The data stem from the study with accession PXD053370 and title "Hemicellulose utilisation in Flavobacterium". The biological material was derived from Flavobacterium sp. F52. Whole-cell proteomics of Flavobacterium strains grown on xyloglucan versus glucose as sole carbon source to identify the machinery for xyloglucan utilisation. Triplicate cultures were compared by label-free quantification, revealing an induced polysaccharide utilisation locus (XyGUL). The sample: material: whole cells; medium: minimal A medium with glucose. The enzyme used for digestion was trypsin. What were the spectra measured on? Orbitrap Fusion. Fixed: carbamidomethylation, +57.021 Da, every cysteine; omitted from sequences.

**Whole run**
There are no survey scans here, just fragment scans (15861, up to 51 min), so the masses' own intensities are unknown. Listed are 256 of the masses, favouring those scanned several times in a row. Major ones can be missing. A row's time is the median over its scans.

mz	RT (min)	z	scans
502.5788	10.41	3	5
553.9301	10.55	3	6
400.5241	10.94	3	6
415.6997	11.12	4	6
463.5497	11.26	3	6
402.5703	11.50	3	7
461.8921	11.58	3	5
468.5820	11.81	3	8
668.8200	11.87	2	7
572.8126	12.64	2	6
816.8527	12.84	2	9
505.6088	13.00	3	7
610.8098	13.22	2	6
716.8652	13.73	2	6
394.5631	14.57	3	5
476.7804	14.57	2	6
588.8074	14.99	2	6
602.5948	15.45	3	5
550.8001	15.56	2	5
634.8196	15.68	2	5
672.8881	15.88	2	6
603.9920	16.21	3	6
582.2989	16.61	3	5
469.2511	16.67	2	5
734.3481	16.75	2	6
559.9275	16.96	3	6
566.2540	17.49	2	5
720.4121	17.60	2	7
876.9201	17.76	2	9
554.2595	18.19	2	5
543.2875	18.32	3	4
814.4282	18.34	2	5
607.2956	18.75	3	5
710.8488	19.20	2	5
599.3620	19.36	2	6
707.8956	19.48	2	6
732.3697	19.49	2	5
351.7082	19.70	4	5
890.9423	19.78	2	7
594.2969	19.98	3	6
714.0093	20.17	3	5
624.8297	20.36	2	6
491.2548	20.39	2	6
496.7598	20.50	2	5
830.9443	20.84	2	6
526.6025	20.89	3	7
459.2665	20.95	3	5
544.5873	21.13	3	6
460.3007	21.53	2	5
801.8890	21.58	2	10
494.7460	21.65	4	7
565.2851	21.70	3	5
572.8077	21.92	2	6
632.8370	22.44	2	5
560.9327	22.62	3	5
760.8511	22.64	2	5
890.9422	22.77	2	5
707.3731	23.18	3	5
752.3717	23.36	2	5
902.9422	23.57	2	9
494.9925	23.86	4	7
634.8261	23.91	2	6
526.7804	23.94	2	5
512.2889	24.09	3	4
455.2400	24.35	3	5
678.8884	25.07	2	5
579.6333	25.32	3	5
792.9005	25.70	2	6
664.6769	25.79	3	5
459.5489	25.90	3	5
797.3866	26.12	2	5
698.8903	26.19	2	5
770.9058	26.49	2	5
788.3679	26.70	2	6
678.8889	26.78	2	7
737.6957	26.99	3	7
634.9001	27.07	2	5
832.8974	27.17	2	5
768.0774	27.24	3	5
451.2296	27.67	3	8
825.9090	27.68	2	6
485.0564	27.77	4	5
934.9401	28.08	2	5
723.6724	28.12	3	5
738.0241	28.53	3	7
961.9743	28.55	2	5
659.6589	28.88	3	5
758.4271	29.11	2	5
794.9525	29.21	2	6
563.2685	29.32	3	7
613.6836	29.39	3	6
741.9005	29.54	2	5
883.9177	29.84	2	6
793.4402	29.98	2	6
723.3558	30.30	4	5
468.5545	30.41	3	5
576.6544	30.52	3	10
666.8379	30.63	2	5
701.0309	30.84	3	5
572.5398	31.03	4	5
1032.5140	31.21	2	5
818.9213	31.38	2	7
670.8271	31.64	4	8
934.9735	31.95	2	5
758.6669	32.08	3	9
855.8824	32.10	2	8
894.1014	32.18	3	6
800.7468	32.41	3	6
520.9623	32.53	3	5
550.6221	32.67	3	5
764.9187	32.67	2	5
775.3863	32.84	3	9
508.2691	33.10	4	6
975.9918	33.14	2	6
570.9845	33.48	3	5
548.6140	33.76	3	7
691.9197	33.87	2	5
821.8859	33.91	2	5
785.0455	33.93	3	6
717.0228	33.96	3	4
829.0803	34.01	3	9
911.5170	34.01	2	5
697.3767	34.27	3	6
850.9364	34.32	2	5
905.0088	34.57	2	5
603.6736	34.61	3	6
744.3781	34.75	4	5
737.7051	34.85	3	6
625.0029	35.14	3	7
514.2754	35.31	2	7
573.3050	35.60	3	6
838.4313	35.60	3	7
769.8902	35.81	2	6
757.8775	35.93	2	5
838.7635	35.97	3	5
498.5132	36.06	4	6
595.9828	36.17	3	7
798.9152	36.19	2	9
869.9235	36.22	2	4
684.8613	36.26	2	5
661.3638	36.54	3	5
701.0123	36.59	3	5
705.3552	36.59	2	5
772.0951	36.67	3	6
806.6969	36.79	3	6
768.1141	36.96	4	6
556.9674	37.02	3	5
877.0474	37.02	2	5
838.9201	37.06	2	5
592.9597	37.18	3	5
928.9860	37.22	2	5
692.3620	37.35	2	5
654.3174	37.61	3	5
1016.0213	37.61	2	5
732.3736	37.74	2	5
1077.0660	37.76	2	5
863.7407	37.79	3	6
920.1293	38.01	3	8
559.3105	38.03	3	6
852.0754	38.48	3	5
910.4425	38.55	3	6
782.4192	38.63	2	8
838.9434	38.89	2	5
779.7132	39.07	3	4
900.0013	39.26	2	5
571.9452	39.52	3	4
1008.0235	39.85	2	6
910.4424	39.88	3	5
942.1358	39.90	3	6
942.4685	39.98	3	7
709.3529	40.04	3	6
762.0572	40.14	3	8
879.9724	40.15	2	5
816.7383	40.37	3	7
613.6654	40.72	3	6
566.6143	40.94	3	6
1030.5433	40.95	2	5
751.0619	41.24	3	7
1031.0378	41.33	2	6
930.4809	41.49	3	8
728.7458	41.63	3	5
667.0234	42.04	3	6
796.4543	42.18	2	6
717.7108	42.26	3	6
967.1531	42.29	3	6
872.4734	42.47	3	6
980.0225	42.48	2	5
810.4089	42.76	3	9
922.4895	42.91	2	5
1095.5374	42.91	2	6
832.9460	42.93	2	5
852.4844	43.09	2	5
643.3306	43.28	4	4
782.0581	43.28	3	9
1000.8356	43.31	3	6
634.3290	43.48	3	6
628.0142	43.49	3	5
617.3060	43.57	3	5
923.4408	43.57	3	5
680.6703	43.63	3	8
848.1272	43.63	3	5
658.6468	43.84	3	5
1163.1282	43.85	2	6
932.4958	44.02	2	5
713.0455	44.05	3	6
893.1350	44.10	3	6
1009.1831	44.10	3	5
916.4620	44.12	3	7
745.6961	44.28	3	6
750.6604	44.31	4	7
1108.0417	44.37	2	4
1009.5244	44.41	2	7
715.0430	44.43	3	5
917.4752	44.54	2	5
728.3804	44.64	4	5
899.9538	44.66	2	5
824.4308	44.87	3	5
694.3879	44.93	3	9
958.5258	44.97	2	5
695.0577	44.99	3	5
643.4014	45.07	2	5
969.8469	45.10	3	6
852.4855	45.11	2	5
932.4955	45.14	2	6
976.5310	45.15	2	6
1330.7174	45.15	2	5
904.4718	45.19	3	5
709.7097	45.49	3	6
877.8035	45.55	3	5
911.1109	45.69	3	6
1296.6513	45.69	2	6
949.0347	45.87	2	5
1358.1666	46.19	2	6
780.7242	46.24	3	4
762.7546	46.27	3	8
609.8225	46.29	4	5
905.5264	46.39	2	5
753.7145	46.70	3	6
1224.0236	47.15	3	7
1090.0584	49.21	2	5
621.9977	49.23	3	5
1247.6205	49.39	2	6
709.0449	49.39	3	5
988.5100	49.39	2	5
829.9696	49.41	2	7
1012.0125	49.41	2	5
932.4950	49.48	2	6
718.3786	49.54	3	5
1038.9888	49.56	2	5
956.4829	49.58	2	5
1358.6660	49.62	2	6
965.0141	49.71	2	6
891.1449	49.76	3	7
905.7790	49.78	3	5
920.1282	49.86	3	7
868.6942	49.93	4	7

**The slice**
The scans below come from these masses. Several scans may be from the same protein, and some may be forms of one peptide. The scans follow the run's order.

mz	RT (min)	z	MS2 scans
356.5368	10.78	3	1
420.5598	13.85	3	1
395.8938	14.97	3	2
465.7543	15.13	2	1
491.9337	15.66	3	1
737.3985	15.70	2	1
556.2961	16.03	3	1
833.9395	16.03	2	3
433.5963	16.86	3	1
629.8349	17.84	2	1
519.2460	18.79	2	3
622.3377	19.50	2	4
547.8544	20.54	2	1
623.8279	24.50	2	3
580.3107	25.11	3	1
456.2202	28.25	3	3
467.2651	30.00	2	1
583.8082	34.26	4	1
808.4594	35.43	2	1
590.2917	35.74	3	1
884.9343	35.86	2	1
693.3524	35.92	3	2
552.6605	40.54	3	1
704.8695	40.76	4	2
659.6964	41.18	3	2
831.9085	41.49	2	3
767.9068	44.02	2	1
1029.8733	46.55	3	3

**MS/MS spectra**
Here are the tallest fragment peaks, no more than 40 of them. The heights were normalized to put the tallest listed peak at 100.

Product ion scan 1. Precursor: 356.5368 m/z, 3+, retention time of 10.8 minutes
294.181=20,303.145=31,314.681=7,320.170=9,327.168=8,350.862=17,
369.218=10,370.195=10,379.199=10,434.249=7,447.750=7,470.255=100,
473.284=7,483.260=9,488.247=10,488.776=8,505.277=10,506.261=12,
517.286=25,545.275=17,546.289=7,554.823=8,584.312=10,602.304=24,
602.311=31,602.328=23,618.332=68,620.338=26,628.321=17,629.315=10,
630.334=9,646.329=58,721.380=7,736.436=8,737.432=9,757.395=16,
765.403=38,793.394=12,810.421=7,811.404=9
Sequence: KYRPQTFK
Conf.: 55%
Ion assignments: {"y2": 294.181, "y5": 620.338, "y7^2+": 470.255, "y4-18": 505.277, "y4-17": 506.261, "y5-18": 602.328, "b6-17": 757.395, "b6-17^2+": 379.199, "precursor-17^3+": 350.862, "PQT internal": 327.168}

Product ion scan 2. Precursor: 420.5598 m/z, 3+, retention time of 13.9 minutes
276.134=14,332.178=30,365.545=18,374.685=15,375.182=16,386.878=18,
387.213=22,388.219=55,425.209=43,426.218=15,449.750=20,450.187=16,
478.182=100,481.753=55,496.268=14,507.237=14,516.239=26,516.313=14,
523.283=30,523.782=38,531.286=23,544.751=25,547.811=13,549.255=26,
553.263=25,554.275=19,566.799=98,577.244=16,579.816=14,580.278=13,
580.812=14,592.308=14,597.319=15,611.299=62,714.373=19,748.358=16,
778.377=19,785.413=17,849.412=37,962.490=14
Sequence: TPVLADM(ox)KPSGK
Conf.: 99%
Ion assignments: {"y4": 388.219, "y5": 516.313, "y6^2+": 332.178, "y7": 778.377, "y8": 849.412, "y8^2+": 425.209, "y9": 962.490, "y9^2+": 481.753, "y10^2+": 531.286, "y11^2+": 579.816, "y11^3+": 386.878, "b6": 597.319, "y7-64": 714.373, "y8-64": 785.413, "y9-64^2+": 449.750, "y11-64^2+": 547.811, "y11^3+ isotope": 387.213}

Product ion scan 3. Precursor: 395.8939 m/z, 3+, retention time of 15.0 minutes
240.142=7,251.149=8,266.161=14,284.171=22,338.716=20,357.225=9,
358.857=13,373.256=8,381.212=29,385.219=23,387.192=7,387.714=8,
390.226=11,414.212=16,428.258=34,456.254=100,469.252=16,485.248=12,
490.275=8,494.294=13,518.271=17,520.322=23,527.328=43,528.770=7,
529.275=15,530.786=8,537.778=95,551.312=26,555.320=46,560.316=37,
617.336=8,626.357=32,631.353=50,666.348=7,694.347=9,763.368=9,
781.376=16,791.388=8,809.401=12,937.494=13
Sequence: VREAVAYLHK
Conf.: 99%
Ion assignments: {"y2": 284.171, "y4": 560.316, "y5": 631.353, "b3": 385.219, "b4": 456.254, "b5": 555.320, "b6": 626.357, "y2-18": 266.161, "a3": 357.225, "a4": 428.258, "a5": 527.328, "YLH internal": 414.212, "AYLH internal": 485.248}
Looks chimeric with: LHKEEGLSFK (3+), giving b2 251.149, y3 381.212, y4 494.294, y5 551.312, b6 694.347, y7 809.401, y8 937.494

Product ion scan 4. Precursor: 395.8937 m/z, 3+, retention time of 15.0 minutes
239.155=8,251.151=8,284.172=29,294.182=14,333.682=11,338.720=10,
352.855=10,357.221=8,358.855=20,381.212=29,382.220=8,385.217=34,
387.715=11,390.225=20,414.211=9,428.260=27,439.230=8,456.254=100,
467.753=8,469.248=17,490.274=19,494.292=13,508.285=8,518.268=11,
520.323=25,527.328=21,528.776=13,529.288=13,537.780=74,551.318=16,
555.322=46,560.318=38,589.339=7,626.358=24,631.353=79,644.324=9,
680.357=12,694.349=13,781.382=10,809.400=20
Same precursor as scan 3 and at about the same time. Recurring here: scan 3's b3, b4, b5, b6, y2, y4 and y5.
Sequence: VREAVAYLHK
Conf.: 99%
Ion assignments: {"y2": 284.172, "y4": 560.318, "y5": 631.353, "b3": 385.217, "b4": 456.254, "b5": 555.322, "b6": 626.358, "b4-17": 439.230, "a3": 357.221, "a4": 428.260, "a5": 527.328, "YLH internal": 414.211}
Looks chimeric with: LHKEEGLSFK (3+), giving b2 251.151, y2 294.182, y3 381.212, y4 494.292, b4 508.285, y5 551.318, y6 680.357, b6 694.349, y7 809.400

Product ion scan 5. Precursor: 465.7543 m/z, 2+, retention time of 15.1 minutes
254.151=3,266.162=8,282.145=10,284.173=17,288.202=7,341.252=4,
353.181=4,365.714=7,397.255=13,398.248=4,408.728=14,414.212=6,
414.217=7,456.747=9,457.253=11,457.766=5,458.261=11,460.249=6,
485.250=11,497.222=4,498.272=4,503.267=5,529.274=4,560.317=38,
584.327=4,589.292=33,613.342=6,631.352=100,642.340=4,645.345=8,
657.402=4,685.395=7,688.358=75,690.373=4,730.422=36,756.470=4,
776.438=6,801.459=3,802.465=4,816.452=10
Against scan 4, the neutral mass is about 255.17 Da lighter. Recurring here: that scan's y2, y4 and y5.
Sequence: EAVAYLHK
Conf.: 99%
Ion assignments: {"y2": 284.173, "y3": 397.255, "y4": 560.317, "y5": 631.352, "y6": 730.422, "y6^2+": 365.714, "y7": 801.459, "y2-18": 266.162, "b3-18": 282.145, "b4-18": 353.181, "precursor-18^2+": 456.747, "YLH internal": 414.212, "AYLH internal": 485.250}

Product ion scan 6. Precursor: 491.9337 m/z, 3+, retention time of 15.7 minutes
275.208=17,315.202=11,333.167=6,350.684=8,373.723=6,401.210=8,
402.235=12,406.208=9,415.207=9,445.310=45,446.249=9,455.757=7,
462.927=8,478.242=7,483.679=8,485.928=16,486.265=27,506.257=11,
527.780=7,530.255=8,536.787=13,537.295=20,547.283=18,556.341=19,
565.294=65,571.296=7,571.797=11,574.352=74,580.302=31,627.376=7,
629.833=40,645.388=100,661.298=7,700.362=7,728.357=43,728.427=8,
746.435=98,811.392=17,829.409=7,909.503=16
Sequence: SKVSYYTAEGLKK
Conf.: 99%
Ion assignments: {"y2": 275.208, "y4": 445.310, "y5": 574.352, "y6": 645.388, "y7": 746.435, "y7^2+": 373.723, "y8": 909.503, "y9^2+": 536.787, "y10^2+": 580.302, "y11^2+": 629.833, "y12^3+": 462.927, "b3": 315.202, "b4": 402.235, "b5": 565.294, "b6": 728.357, "b7": 829.409, "b7^2+": 415.207, "y5-18": 556.341, "y6-18": 627.376, "y7-18": 728.427, "y8-18^2+": 446.249, "y9-18^2+": 527.780, "y10-18^2+": 571.296, "y10-17^2+": 571.797, "b5-18": 547.283, "b7-18": 811.392, "b7-18^2+": 406.208, "a6": 700.362, "precursor-18^3+": 485.928, "precursor-17^3+": 486.265}

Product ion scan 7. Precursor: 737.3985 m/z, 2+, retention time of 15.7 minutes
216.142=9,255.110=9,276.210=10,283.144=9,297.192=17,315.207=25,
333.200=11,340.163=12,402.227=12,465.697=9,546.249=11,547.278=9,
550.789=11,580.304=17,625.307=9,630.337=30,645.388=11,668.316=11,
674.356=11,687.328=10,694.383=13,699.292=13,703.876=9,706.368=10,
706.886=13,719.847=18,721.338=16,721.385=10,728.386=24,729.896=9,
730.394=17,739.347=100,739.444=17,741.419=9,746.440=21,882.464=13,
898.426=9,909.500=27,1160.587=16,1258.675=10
Same neutral mass as scan 6, in a different charge state and at about the same time. The peaks in common include scan 6's b3, b4, y6, y7, y8 and y10^2+.
Sequence: SKVSYYTAEGLKK
Conf.: 99%
Ion assignments: {"y6": 645.388, "y7": 746.440, "y8": 909.500, "y10^2+": 580.304, "y11": 1258.675, "b3": 315.207, "b4": 402.227, "b3-18": 297.192, "b5-18": 547.278, "precursor-18^2+": 728.386}

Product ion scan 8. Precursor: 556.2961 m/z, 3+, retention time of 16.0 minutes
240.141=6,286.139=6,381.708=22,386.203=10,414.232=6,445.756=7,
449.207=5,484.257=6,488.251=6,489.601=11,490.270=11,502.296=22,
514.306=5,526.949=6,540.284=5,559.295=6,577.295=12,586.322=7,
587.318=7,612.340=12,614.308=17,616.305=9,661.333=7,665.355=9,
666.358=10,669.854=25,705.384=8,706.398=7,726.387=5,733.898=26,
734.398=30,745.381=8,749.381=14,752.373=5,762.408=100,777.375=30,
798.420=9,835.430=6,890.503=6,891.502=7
Sequence: AEKDGLYKPYVQQK
Conf.: 99%
Ion assignments: {"y4": 502.296, "y5": 665.355, "y6": 762.408, "y6^2+": 381.708, "y7": 890.503, "y7^2+": 445.756, "y10^2+": 612.340, "y11^2+": 669.854, "y12^2+": 733.898, "y12^3+": 489.601, "y13^2+": 798.420, "b6": 614.308, "b7": 777.375, "y3-17": 386.203, "y6-17": 745.381, "y11-17^2+": 661.333, "b13-17^2+": 752.373, "a7": 749.381, "DGL internal": 286.139, "KDGL internal": 414.232, "PYVQ internal": 488.251, "PYVQQ internal": 616.305, "y12^2+ isotope": 734.398, "y7 isotope": 891.502}

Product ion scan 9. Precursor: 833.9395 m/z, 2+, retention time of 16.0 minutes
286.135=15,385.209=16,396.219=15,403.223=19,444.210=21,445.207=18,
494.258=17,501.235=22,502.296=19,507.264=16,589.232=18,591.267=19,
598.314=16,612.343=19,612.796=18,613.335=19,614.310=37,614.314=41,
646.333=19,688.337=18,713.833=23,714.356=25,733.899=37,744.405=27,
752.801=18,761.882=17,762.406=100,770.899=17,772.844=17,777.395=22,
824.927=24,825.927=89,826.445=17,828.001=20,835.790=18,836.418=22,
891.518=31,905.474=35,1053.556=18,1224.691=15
The same neutral mass as scan 8, at another charge and at about the same time. Shared peaks include that scan's b6, y4, y6, y10^2+ and y12^2+.
Sequence: AEKDGLYKPYVQQK
Conf.: 99%
Ion assignments: {"y3": 403.223, "y4": 502.296, "y6": 762.406, "y8": 1053.556, "y10^2+": 612.343, "y12^2+": 733.899, "b4": 444.210, "b5": 501.235, "b6": 614.314, "b8": 905.474, "b12-17^2+": 688.337, "precursor-18^2+": 824.927}

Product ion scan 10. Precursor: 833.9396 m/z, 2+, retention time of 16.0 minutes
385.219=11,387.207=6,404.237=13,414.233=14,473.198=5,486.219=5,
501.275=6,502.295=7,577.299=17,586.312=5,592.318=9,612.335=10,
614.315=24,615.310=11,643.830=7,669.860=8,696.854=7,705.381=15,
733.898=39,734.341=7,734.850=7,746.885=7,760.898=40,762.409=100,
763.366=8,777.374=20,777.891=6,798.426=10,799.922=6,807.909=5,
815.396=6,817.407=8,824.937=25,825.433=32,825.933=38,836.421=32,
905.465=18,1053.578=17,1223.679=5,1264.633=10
Same precursor as scan 9 and at about the same time. The peaks in common include scan 9's b6, b8, y4, y6, y8, y10^2+ and y12^2+.
Sequence: AEKDGLYKPYVQQK
Conf.: 99%
Ion assignments: {"y4": 502.295, "y6": 762.409, "y8": 1053.578, "y10": 1223.679, "y10^2+": 612.335, "y11^2+": 669.860, "y12^2+": 733.898, "y13^2+": 798.426, "b6": 614.315, "b7": 777.374, "b8": 905.465, "b11": 1264.633, "b12^2+": 696.854, "b13^2+": 760.898, "y3-18": 385.219, "a6": 586.312, "precursor-18^2+": 824.937, "precursor-17^2+": 825.433, "KDGL internal": 414.233, "precursor-17^2+ isotope": 825.933}

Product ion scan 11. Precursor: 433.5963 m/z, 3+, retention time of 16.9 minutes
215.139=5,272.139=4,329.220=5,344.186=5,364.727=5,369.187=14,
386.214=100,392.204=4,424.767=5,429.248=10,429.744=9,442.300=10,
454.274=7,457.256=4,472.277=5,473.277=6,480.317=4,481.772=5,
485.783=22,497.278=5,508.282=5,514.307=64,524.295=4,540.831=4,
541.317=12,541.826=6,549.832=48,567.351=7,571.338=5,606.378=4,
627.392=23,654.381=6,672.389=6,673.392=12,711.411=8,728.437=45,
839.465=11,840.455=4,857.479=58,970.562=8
Sequence: SIKIETIKPNR
Conf.: 99%
Ion assignments: {"y3": 386.214, "y4": 514.307, "y5": 627.392, "y6": 728.437, "y6^2+": 364.727, "y7": 857.479, "y7^2+": 429.248, "y8": 970.562, "y8^2+": 485.783, "y9^2+": 549.832, "y10^2+": 606.378, "b3": 329.220, "b4": 442.300, "b5": 571.338, "b6": 672.389, "y2-17": 272.139, "y3-17": 369.187, "y4-17": 497.278, "y6-17": 711.411, "y7-18": 839.465, "y7-17": 840.455, "y9-18^2+": 540.831, "y9-17^2+": 541.317, "b6-18": 654.381, "TI internal": 215.139, "KIET internal": 472.277}

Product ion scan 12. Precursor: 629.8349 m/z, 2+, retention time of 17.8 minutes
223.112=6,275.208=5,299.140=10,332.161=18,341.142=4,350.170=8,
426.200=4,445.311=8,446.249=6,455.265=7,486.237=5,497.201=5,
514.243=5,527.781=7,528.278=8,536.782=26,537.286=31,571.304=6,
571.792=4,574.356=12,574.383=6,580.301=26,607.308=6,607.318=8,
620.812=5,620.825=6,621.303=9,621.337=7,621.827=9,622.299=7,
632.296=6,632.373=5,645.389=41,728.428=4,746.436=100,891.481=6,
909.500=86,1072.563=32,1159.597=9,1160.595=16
Against scan 6, this peptide measures about 215.12 Da lighter. Shared peaks include scan 6's y2, y4, y5, y6, y7, y8, y9^2+ and y10^2+. Moved by the same mass: that scan's b5 to 350.170 (b3 here).
Sequence: VSYYTAEGLKK
Conf.: 99%
Ion assignments: {"y2": 275.208, "y4": 445.311, "y5": 574.356, "y6": 645.389, "y7": 746.436, "y8": 909.500, "y9": 1072.563, "y9^2+": 536.782, "y10": 1159.597, "y10^2+": 580.301, "b3": 350.170, "y7-18": 728.428, "y8-18": 891.481, "y8-18^2+": 446.249, "y9-18^2+": 527.781, "y9-17^2+": 528.278, "y10-18^2+": 571.304, "y10-17^2+": 571.792, "b3-18": 332.161, "precursor-18^2+": 620.825, "y9^2+ isotope": 537.286}

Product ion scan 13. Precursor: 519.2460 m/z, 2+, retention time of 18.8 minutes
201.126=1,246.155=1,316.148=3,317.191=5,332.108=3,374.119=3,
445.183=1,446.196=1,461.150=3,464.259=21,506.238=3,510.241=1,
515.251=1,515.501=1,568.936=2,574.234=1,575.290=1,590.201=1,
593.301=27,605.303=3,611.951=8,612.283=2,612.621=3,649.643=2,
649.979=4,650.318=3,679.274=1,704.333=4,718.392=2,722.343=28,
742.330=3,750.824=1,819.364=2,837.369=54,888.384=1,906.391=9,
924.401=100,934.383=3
Sequence: ISDEEFAAR
Conf.: 99%
Ion assignments: {"y2": 246.155, "y3": 317.191, "y4": 464.259, "y5": 593.301, "y6": 722.343, "y7": 837.369, "y8": 924.401, "b3": 316.148, "b5": 574.234, "y5-18": 575.290, "y6-18": 704.333, "y7-18": 819.364, "y8-18": 906.391, "precursor-18^2+": 510.241, "SDE internal": 332.108, "DEE internal": 374.119, "SDEE internal": 461.150}

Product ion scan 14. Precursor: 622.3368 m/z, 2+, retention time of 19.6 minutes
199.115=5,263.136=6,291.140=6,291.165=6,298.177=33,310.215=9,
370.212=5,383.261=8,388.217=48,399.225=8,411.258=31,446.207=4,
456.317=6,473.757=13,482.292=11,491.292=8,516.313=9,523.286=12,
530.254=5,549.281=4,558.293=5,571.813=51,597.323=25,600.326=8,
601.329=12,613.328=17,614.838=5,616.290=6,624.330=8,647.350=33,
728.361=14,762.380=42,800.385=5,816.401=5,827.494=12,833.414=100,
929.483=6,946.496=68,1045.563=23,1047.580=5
Against scan 2, the neutral mass is about 16.00 Da lighter. Recurring here: scan 2's b6, y4 and y5. Shifted by that mass, divided by the ion's charge: that scan's y7 to 762.380, y8 to 833.414, y9 to 946.496, y9^2+ to 473.757, y10^2+ to 523.286.
Sequence: TPVLADMKPSGK
Conf.: 99%
Ion assignments: {"y3": 291.165, "y4": 388.217, "y5": 516.313, "y6": 647.350, "y7": 762.380, "y8": 833.414, "y9": 946.496, "y9^2+": 473.757, "y10": 1045.563, "y10^2+": 523.286, "y11^2+": 571.813, "b3": 298.177, "b4": 411.258, "b5": 482.292, "b6": 597.323, "b7": 728.361, "b11^2+": 549.281, "a4": 383.261, "precursor-18^2+": 613.328, "VLAD internal": 399.225, "ADMK internal": 446.207}

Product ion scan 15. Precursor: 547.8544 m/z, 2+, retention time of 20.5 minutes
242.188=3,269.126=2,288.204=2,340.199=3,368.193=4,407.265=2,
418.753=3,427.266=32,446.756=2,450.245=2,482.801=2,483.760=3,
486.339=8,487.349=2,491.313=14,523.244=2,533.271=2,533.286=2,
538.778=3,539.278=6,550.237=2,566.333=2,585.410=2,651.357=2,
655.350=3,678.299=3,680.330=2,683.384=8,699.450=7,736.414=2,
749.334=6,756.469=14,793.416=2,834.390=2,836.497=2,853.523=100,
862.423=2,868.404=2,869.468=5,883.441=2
Sequence: IKPGNVVVIR
Conf.: 99%
Ion assignments: {"y2": 288.204, "y4": 486.339, "y5": 585.410, "y6": 699.450, "y7": 756.469, "y8": 853.523, "y8^2+": 427.266, "y9^2+": 491.313, "b2": 242.188, "y8-17": 836.497, "y8-17^2+": 418.753, "y9-17^2+": 482.801, "PGN internal": 269.126, "PGNV internal": 368.193}

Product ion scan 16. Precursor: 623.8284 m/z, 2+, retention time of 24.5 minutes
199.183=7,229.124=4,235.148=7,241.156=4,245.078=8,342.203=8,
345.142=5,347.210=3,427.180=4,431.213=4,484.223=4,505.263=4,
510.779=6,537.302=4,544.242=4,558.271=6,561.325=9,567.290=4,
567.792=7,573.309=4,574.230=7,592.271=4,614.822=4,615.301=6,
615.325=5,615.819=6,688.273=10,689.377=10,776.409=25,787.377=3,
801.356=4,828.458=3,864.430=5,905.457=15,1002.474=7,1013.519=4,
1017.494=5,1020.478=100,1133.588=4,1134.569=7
Sequence: LIDESQLDVSK
Conf.: 99%
Ion assignments: {"y5": 561.325, "y6": 689.377, "y7": 776.409, "y8": 905.457, "y9": 1020.478, "y10": 1133.588, "y10^2+": 567.290, "b3": 342.203, "b5": 558.271, "b9": 1013.519, "y4-17": 431.213, "y9-18": 1002.474, "a2": 199.183, "precursor-18^2+": 614.822, "precursor-17^2+": 615.325, "DE internal": 245.078, "ESQ internal": 345.142}

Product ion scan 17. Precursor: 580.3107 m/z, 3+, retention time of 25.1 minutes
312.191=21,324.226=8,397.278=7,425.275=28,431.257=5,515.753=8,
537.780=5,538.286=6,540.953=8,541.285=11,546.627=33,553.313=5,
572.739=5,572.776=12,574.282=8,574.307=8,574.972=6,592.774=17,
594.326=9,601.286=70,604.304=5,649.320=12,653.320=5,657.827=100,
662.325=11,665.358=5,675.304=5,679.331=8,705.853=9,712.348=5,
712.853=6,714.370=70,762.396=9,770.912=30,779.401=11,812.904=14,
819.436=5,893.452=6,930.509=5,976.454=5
Sequence: TPIIIGGGHNNAYGNIK
Conf.: 99%
Ion assignments: {"y4": 431.257, "y5": 594.326, "y6": 665.358, "y7": 779.401, "y8": 893.452, "y9^2+": 515.753, "y11^2+": 572.776, "y12^2+": 601.286, "y13^2+": 657.827, "y14^2+": 714.370, "y15^2+": 770.912, "y16^2+": 819.436, "y16^3+": 546.627, "b3": 312.191, "b4": 425.275, "y12-17^2+": 592.774, "y13-17^2+": 649.320, "y14-17^2+": 705.853, "y15-17^2+": 762.396, "a4": 397.278, "precursor-18^3+": 574.307, "PII internal": 324.226}

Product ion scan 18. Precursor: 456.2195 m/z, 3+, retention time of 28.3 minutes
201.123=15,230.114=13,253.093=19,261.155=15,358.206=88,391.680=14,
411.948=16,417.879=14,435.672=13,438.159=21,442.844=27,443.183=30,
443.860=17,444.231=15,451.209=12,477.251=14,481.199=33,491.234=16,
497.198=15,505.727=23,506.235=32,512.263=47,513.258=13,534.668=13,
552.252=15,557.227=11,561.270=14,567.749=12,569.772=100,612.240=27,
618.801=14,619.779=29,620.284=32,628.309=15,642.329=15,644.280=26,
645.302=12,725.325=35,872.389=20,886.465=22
Sequence: DIDHMIFHPGGK
Conf.: 90%
Ion assignments: {"y3": 261.155, "y4": 358.206, "y6": 642.329, "y8": 886.465, "y9^2+": 512.263, "y10^2+": 569.772, "y11^3+": 417.879, "b4": 481.199, "b5": 612.240, "b6": 725.325, "b7": 872.389, "a2": 201.123, "DH internal": 253.093}

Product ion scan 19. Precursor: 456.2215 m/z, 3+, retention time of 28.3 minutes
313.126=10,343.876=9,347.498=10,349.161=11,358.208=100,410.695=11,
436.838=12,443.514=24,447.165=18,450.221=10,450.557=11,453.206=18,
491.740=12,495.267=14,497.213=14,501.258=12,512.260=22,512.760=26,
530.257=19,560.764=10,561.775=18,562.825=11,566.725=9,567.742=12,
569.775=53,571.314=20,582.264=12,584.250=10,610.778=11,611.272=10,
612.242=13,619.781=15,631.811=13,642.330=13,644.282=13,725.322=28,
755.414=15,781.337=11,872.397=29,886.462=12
Same precursor as scan 18 and at about the same time. The peaks in common include that scan's b5, b6, b7, y4, y6, y8, y9^2+ and y10^2+.
Sequence: DIDHMIFHPGGK
Conf.: 99%
Ion assignments: {"y4": 358.208, "y5": 495.267, "y6": 642.330, "y7": 755.414, "y8": 886.462, "y9^2+": 512.260, "y10^2+": 569.775, "b5": 612.242, "b6": 725.322, "b7": 872.397, "b10^2+": 582.264, "b11^2+": 610.778, "y10-18^2+": 560.764, "a5": 584.250, "precursor-18^3+": 450.221, "precursor-17^3+": 450.557, "HPGG internal": 349.161, "IDHM internal": 497.213, "y9^2+ isotope": 512.760}

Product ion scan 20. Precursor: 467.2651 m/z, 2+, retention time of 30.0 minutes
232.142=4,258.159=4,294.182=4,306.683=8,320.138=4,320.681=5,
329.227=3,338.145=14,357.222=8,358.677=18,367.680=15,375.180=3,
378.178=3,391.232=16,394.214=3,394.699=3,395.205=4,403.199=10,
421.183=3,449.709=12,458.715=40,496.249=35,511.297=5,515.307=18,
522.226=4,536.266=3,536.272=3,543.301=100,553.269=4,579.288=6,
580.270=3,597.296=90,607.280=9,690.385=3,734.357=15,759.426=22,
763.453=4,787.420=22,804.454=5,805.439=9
Sequence: SRLWPFK
Conf.: 98%
Ion assignments: {"y2": 294.182, "y3": 391.232, "b3": 357.222, "b4": 543.301, "b5^2+": 320.681, "b6": 787.420, "b6^2+": 394.214, "a3": 329.227, "a4": 515.307, "a6": 759.426}

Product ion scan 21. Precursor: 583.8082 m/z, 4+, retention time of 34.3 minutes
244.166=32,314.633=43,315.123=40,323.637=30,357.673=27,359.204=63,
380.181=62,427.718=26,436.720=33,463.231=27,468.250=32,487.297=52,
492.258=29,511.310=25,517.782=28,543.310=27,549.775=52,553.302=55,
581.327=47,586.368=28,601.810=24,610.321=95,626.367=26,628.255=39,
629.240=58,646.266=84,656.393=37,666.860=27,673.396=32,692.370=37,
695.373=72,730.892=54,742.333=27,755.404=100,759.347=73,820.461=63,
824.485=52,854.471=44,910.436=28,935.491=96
Sequence: QHHQDILAGLNAVDFSVKPSR
Conf.: 99%
Ion assignments: {"y3": 359.204, "y4": 487.297, "y5": 586.368, "y6": 673.396, "y7": 820.461, "y8": 935.491, "y8^2+": 468.250, "y9^2+": 517.782, "y10^2+": 553.302, "y11^2+": 610.321, "y12^2+": 666.860, "y13^2+": 695.373, "y14^2+": 730.892, "b5": 646.266, "b5^2+": 323.637, "b6": 759.347, "b6^2+": 380.181, "b7^2+": 436.720, "y11-17^2+": 601.810, "b5-18": 628.255, "b5-17": 629.240, "b5-18^2+": 314.633, "b5-17^2+": 315.123, "b7-18^2+": 427.718, "b8-18^2+": 463.231}

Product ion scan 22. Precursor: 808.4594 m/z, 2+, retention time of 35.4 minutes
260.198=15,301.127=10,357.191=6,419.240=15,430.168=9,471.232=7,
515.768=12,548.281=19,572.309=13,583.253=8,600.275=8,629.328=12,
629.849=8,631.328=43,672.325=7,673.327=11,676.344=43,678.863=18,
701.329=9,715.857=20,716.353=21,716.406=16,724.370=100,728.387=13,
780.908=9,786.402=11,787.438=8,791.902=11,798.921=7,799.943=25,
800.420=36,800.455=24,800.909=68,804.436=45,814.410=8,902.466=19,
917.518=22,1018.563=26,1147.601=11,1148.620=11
Sequence: RIVFAEADQLNVLK
Conf.: 99%
Ion assignments: {"y2": 260.198, "b6": 716.406, "b7": 787.438, "b8": 902.466, "b9^2+": 515.768, "b10^2+": 572.309, "b11^2+": 629.328, "b12^2+": 678.863, "precursor-17^2+": 799.943}

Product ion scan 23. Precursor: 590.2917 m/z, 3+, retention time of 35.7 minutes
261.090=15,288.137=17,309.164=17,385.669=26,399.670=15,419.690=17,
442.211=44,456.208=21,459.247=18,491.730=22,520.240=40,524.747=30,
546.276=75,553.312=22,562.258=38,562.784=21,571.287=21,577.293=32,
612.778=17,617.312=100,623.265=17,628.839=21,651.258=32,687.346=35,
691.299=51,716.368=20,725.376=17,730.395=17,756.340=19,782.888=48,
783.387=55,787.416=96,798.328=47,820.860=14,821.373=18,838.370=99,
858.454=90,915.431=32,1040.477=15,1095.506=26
Sequence: GFDGHHFIAGLASHFR
Conf.: 99%
Ion assignments: {"y3": 459.247, "y4": 546.276, "y5": 617.312, "y5^2+": 309.164, "y6": 730.395, "y7": 787.416, "y8": 858.454, "y13^2+": 725.376, "y14^2+": 782.888, "y15^3+": 571.287, "b6": 651.258, "b7": 798.328, "b7^2+": 399.670, "b8^2+": 456.208, "b9^2+": 491.730, "b10^2+": 520.240, "y13-18^2+": 716.368, "a6": 623.265, "y14^2+ isotope": 783.387}
Looks chimeric with: METWESGIFEYHDK (3+), giving b2 261.090, y4 562.258, y5 691.299, y6 838.370, y9 1095.506

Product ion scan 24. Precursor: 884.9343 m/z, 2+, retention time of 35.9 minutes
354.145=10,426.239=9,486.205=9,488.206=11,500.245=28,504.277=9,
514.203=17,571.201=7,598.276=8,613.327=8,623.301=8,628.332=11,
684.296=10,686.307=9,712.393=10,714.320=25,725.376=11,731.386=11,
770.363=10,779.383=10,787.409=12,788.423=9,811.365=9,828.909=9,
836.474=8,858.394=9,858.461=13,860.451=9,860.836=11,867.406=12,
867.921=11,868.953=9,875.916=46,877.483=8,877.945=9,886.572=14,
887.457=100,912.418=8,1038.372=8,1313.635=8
Same neutral mass as scan 23, in a different charge state and at about the same time. Shared peaks include that scan's y7, y8 and y13^2+.
Sequence: GFDGHHFIAGLASHFR
Conf.: 90%
Ion assignments: {"y7": 787.409, "y8": 858.461, "y11^2+": 628.332, "y13^2+": 725.376, "b5": 514.203, "y6-18": 712.393, "a5": 486.205, "precursor-18^2+": 875.916}

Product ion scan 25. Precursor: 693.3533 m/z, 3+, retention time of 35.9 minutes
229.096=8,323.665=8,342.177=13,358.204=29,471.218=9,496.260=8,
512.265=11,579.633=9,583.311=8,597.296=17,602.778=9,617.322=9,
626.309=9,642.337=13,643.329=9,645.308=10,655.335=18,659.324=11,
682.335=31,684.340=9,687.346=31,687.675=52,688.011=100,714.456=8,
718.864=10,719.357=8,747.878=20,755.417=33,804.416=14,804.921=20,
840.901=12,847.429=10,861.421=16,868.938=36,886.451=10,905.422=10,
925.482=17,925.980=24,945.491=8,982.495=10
Relative to scan 19, this peptide measures about 711.40 Da heavier. Recurring here: scan 19's y4, y6, y7, y8 and y9^2+. Shifted by that mass, divided by the ion's charge: that scan's y10^2+ to 925.482 (y16^2+ here).
Sequence: NNLEIKDIDHMIFHPGGK
Conf.: 99%
Ion assignments: {"y4": 358.204, "y6": 642.337, "y7": 755.417, "y8": 886.451, "y9^2+": 512.265, "y11^2+": 626.309, "y13^2+": 747.878, "y14^2+": 804.416, "y15^2+": 868.938, "y15^3+": 579.633, "y16^2+": 925.482, "y17^2+": 982.495, "y17^3+": 655.335, "b2": 229.096, "b3": 342.177, "b4": 471.218, "b12^2+": 718.864, "y11-18^2+": 617.322, "precursor-18^3+": 687.346, "precursor-17^3+": 687.675, "precursor-17^3+ isotope": 688.011, "y14^2+ isotope": 804.921, "y16^2+ isotope": 925.980}

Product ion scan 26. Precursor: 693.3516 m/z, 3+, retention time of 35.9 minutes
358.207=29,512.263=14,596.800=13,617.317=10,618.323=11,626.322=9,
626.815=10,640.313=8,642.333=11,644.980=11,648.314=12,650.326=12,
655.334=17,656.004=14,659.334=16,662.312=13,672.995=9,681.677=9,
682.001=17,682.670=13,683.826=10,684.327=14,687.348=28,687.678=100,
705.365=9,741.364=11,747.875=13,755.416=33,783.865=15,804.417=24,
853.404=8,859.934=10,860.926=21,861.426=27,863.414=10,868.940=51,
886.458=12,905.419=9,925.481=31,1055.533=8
Same precursor as scan 25 and at about the same time. Shared peaks include scan 25's y8, y9^2+, y11^2+, y13^2+, y14^2+, y15^2+, y16^2+ and y17^3+.
Sequence: NNLEIKDIDHMIFHPGGK
Conf.: 99%
Ion assignments: {"y4": 358.207, "y6": 642.333, "y7": 755.416, "y8": 886.458, "y9^2+": 512.263, "y11^2+": 626.322, "y12^2+": 683.826, "y13^2+": 747.875, "y14^2+": 804.417, "y15^2+": 868.940, "y16^2+": 925.481, "y17^3+": 655.334, "b9": 1055.533, "b10^2+": 596.800, "b11^2+": 662.312, "b14^2+": 860.926, "y11-18^2+": 617.317, "y15-18^2+": 859.934, "precursor-18^3+": 687.348, "precursor-17^3+": 687.678, "y12^2+ isotope": 684.327, "b14^2+ isotope": 861.426}

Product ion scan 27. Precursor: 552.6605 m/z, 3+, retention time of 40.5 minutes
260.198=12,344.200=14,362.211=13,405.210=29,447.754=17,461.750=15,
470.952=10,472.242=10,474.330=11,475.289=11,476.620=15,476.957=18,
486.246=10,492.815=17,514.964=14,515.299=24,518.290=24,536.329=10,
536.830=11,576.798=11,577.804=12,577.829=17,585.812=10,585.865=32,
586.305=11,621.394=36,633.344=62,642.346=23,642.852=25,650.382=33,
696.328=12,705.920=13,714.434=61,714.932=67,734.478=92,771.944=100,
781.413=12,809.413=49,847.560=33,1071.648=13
Sequence: IDKEVSHIIFTIIK
Conf.: 99%
Ion assignments: {"y2": 260.198, "y4": 474.330, "y5": 621.394, "y6": 734.478, "y7": 847.560, "y8^2+": 492.815, "y9": 1071.648, "y9^2+": 536.329, "y10^2+": 585.865, "y11^2+": 650.382, "y12^2+": 714.434, "y12^3+": 476.620, "y13^2+": 771.944, "y13^3+": 514.964, "b4": 486.246, "b7": 809.413, "b7^2+": 405.210, "b8^2+": 461.750, "b9^2+": 518.290, "b11^2+": 642.346, "y12-17^2+": 705.920, "b11-18^2+": 633.344, "a7": 781.413, "IIFT internal": 475.289, "y12^3+ isotope": 476.957, "y13^3+ isotope": 515.299, "y9^2+ isotope": 536.830, "b11^2+ isotope": 642.852, "y12^2+ isotope": 714.932}

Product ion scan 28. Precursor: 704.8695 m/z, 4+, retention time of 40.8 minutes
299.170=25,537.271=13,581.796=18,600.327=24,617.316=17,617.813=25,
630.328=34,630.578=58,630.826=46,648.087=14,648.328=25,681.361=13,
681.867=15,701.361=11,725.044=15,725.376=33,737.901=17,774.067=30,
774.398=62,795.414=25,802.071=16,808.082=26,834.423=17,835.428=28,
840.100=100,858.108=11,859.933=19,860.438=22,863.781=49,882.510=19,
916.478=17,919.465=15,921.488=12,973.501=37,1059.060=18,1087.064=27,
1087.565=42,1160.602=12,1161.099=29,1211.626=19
Sequence: NIAPTFGGINLEDIKAPESFEIERR
Conf.: 99%
Ion assignments: {"y9^2+": 581.796, "y10^2+": 617.316, "y11^2+": 681.361, "y12^2+": 737.901, "y13^2+": 795.414, "y14^2+": 859.933, "y15^2+": 916.478, "y16^2+": 973.501, "y19^2+": 1087.064, "y19^3+": 725.044, "y20^2+": 1160.602, "y20^3+": 774.067, "y22^3+": 840.100, "y22^4+": 630.328, "y23^3+": 863.781, "y23^4+": 648.087, "b3": 299.170, "b7": 701.361, "y7-17": 919.465, "y10^2+ isotope": 617.813, "y22^4+ isotope": 630.578, "y22^4+ 2nd isotope": 630.826, "y11^2+ isotope": 681.867, "y19^3+ isotope": 725.376, "y20^3+ isotope": 774.398, "y14^2+ isotope": 860.438, "y19^2+ isotope": 1087.565, "y20^2+ isotope": 1161.099}

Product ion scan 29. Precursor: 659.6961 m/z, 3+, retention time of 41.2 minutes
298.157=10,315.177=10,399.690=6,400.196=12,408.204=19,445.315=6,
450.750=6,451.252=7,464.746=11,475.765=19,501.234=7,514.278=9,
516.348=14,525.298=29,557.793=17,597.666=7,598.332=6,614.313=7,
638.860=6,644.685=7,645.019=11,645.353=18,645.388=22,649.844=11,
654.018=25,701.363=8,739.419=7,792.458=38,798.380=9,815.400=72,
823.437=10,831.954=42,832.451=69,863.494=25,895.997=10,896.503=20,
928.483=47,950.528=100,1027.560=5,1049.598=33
Sequence: WKGESLNIVSAFEALGKK
Conf.: 99%
Ion assignments: {"y4": 445.315, "y5": 516.348, "y6": 645.388, "y7": 792.458, "y8": 863.494, "y9": 950.528, "y9^2+": 475.765, "y10": 1049.598, "y10^2+": 525.298, "y12^2+": 638.860, "y16^2+": 831.954, "y17^2+": 895.997, "y17^3+": 597.666, "b2": 315.177, "b4": 501.234, "b6": 701.363, "b7": 815.400, "b7^2+": 408.204, "b8": 928.483, "b8^2+": 464.746, "b9": 1027.560, "b9^2+": 514.278, "b10^2+": 557.793, "b15^2+": 823.437, "b2-17": 298.157, "b7-17": 798.380, "b7-17^2+": 399.690, "precursor-17^3+": 654.018, "y16^2+ isotope": 832.451, "y17^2+ isotope": 896.503}

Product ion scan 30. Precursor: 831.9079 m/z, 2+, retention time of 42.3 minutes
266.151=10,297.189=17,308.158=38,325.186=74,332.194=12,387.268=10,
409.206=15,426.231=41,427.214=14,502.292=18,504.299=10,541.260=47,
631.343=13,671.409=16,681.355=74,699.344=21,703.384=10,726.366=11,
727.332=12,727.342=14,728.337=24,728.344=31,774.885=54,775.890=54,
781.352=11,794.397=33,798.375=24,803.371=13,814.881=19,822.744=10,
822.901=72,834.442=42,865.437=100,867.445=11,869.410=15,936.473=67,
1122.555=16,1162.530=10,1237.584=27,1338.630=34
Sequence: NPITDWAAYEDVLR
Conf.: 99%
Ion assignments: {"y3": 387.268, "y4": 502.292, "y5": 631.343, "y6": 794.397, "y7": 865.437, "y8": 936.473, "y9": 1122.555, "y10": 1237.584, "y11": 1338.630, "y12^2+": 726.366, "y13^2+": 774.885, "b3": 325.186, "b4": 426.231, "b5": 541.260, "b6": 727.342, "b7": 798.375, "b8": 869.410, "b3-17": 308.158, "b4-17": 409.206, "b7-17": 781.352, "a3": 297.189, "a6": 699.344, "precursor-18^2+": 822.901, "PITD internal": 427.214}

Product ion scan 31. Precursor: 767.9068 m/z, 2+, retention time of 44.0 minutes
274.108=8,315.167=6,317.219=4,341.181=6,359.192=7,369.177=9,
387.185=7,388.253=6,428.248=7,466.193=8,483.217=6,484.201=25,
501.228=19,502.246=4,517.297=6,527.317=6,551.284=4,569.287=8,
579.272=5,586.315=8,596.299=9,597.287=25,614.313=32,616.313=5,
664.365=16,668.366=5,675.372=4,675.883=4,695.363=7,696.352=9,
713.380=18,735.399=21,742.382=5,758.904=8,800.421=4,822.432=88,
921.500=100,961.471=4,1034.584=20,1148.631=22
Sequence: GESLNIVSAFEALGK
Conf.: 99%
Ion assignments: {"y3": 317.219, "y4": 388.253, "y5": 517.297, "y6": 664.365, "y7": 735.399, "y8": 822.432, "y9": 921.500, "y10": 1034.584, "y11": 1148.631, "b4": 387.185, "b5": 501.228, "b6": 614.313, "b7": 713.380, "b8": 800.421, "b4-18": 369.177, "b5-18": 483.217, "b5-17": 484.201, "b6-18": 596.299, "b6-17": 597.287, "b7-18": 695.363, "b7-17": 696.352, "a4": 359.192, "a6": 586.315, "precursor-18^2+": 758.904, "SLN internal": 315.167, "SLNI internal": 428.248}

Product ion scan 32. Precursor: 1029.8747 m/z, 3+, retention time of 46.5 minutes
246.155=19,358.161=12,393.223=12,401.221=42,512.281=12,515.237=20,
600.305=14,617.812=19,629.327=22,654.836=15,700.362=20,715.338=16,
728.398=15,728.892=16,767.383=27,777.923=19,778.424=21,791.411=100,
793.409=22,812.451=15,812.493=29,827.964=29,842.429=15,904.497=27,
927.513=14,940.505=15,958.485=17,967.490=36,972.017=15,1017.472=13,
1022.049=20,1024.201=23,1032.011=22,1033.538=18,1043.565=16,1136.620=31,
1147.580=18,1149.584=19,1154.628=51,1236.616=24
Sequence: APSSTAALLQTIPGFVVEASGGEIGNNLFAR
Conf.: 90%
Ion assignments: {"y2": 246.155, "y3": 393.223, "y7": 791.411, "y8": 904.497, "y9": 1033.538, "y11": 1147.580, "y12^2+": 617.812, "y15^2+": 767.383, "y19^2+": 967.490, "b9": 812.451, "b10": 940.505, "b12": 1154.628, "y19-18^2+": 958.485, "b12-18": 1136.620, "precursor-17^3+": 1024.201, "PGFVVE internal": 629.327}

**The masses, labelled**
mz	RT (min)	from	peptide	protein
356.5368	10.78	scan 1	KYRPQTFK (uncertain)	dnaX, if the peptide is right
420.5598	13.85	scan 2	TPVLADM(ox)KPSGK	ilvD
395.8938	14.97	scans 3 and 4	VREAVAYLHK	Allosteric NADP-dependent malic enzyme (A0ABY0M648)
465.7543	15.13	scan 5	EAVAYLHK	Allosteric NADP-dependent malic enzyme (A0ABY0M648)
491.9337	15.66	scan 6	SKVSYYTAEGLKK	greA
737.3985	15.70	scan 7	SKVSYYTAEGLKK	greA
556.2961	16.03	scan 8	AEKDGLYKPYVQQK	Peptidase M48, Ste24p (A0A444VTE6)
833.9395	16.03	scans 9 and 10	AEKDGLYKPYVQQK	Peptidase M48, Ste24p (A0A444VTE6)
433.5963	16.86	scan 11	SIKIETIKPNR	Alpha-2-macroglobulin domain-containing protein (A0ABY0L621)
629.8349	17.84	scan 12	VSYYTAEGLKK	greA
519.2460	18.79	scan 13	ISDEEFAAR	ilvD
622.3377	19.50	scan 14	TPVLADMKPSGK	ilvD
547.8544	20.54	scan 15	IKPGNVVVIR	ilvD
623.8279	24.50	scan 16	LIDESQLDVSK	greA
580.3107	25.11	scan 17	TPIIIGGGHNNAYGNIK	Formiminoglutamase (A0ABY0LSM0)
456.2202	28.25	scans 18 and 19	DIDHMIFHPGGK	Predicted naringenin-chalcone synthase (A0ABY0LYY6)
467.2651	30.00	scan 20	SRLWPFK	Quinol:cytochrome c oxidoreductase membrane protein (A0AAC9CXU3)
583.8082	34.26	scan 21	QHHQDILAGLNAVDFSVKPSR	Pimeloyl-ACP methyl ester carboxylesterase (A0ABY0M5M9)
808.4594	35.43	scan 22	RIVFAEADQLNVLK	Allosteric NADP-dependent malic enzyme (A0ABY0M648)
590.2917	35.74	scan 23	GFDGHHFIAGLASHFR	dnaX
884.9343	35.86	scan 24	GFDGHHFIAGLASHFR	dnaX
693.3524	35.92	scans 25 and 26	NNLEIKDIDHMIFHPGGK	Predicted naringenin-chalcone synthase (A0ABY0LYY6)
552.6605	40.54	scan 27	IDKEVSHIIFTIIK	Formiminoglutamase (A0ABY0LSM0)
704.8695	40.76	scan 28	NIAPTFGGINLEDIKAPESFEIERR	Allosteric NADP-dependent malic enzyme (A0ABY0M648)
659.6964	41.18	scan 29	WKGESLNIVSAFEALGKK	ilvD
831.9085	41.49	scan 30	NPITDWAAYEDVLR	Allosteric NADP-dependent malic enzyme (A0ABY0M648)
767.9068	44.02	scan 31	GESLNIVSAFEALGK	ilvD
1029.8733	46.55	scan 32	APSSTAALLQTIPGFVVEASGGEIGNNLFAR	-

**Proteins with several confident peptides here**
- Scans 2, 13, 14, 15, 29 and 31: 5 peptides of Dihydroxy-acid dehydratase (ilvD, A0AAC9D341, Flavobacterium anhuiense). These scans cover residues 154-171, 301-312, 425-434 and 515-523 of its 557 residues.
- Scans 3, 4, 5, 22, 28 and 30: 5 peptides of Allosteric NADP-dependent malic enzyme (SAMN02927916_0240, A0ABY0M648, Flavobacterium anhuiense). These scans cover residues 126-150, 407-420, 443-456 and 645-654 of its 763 residues.
- Scans 6, 7, 12 and 16: 3 peptides of Transcription elongation factor GreA (greA, A0A1G5AN50, Flavobacterium anhuiense). These scans cover residues 2-14 and 75-85 of its 158 residues.
- Scans 17 and 27: 2 peptides of Formiminoglutamase (SAMN02927916_2574, A0ABY0LSM0, Flavobacterium anhuiense). These scans cover residues 130-143 and 147-163 of its 345 residues.
- Scans 18, 19, 25 and 26: 2 peptides of Predicted naringenin-chalcone synthase (SAMN02927916_3454, A0ABY0LYY6, Flavobacterium anhuiense). These scans cover residues 274-291 of its 362 residues.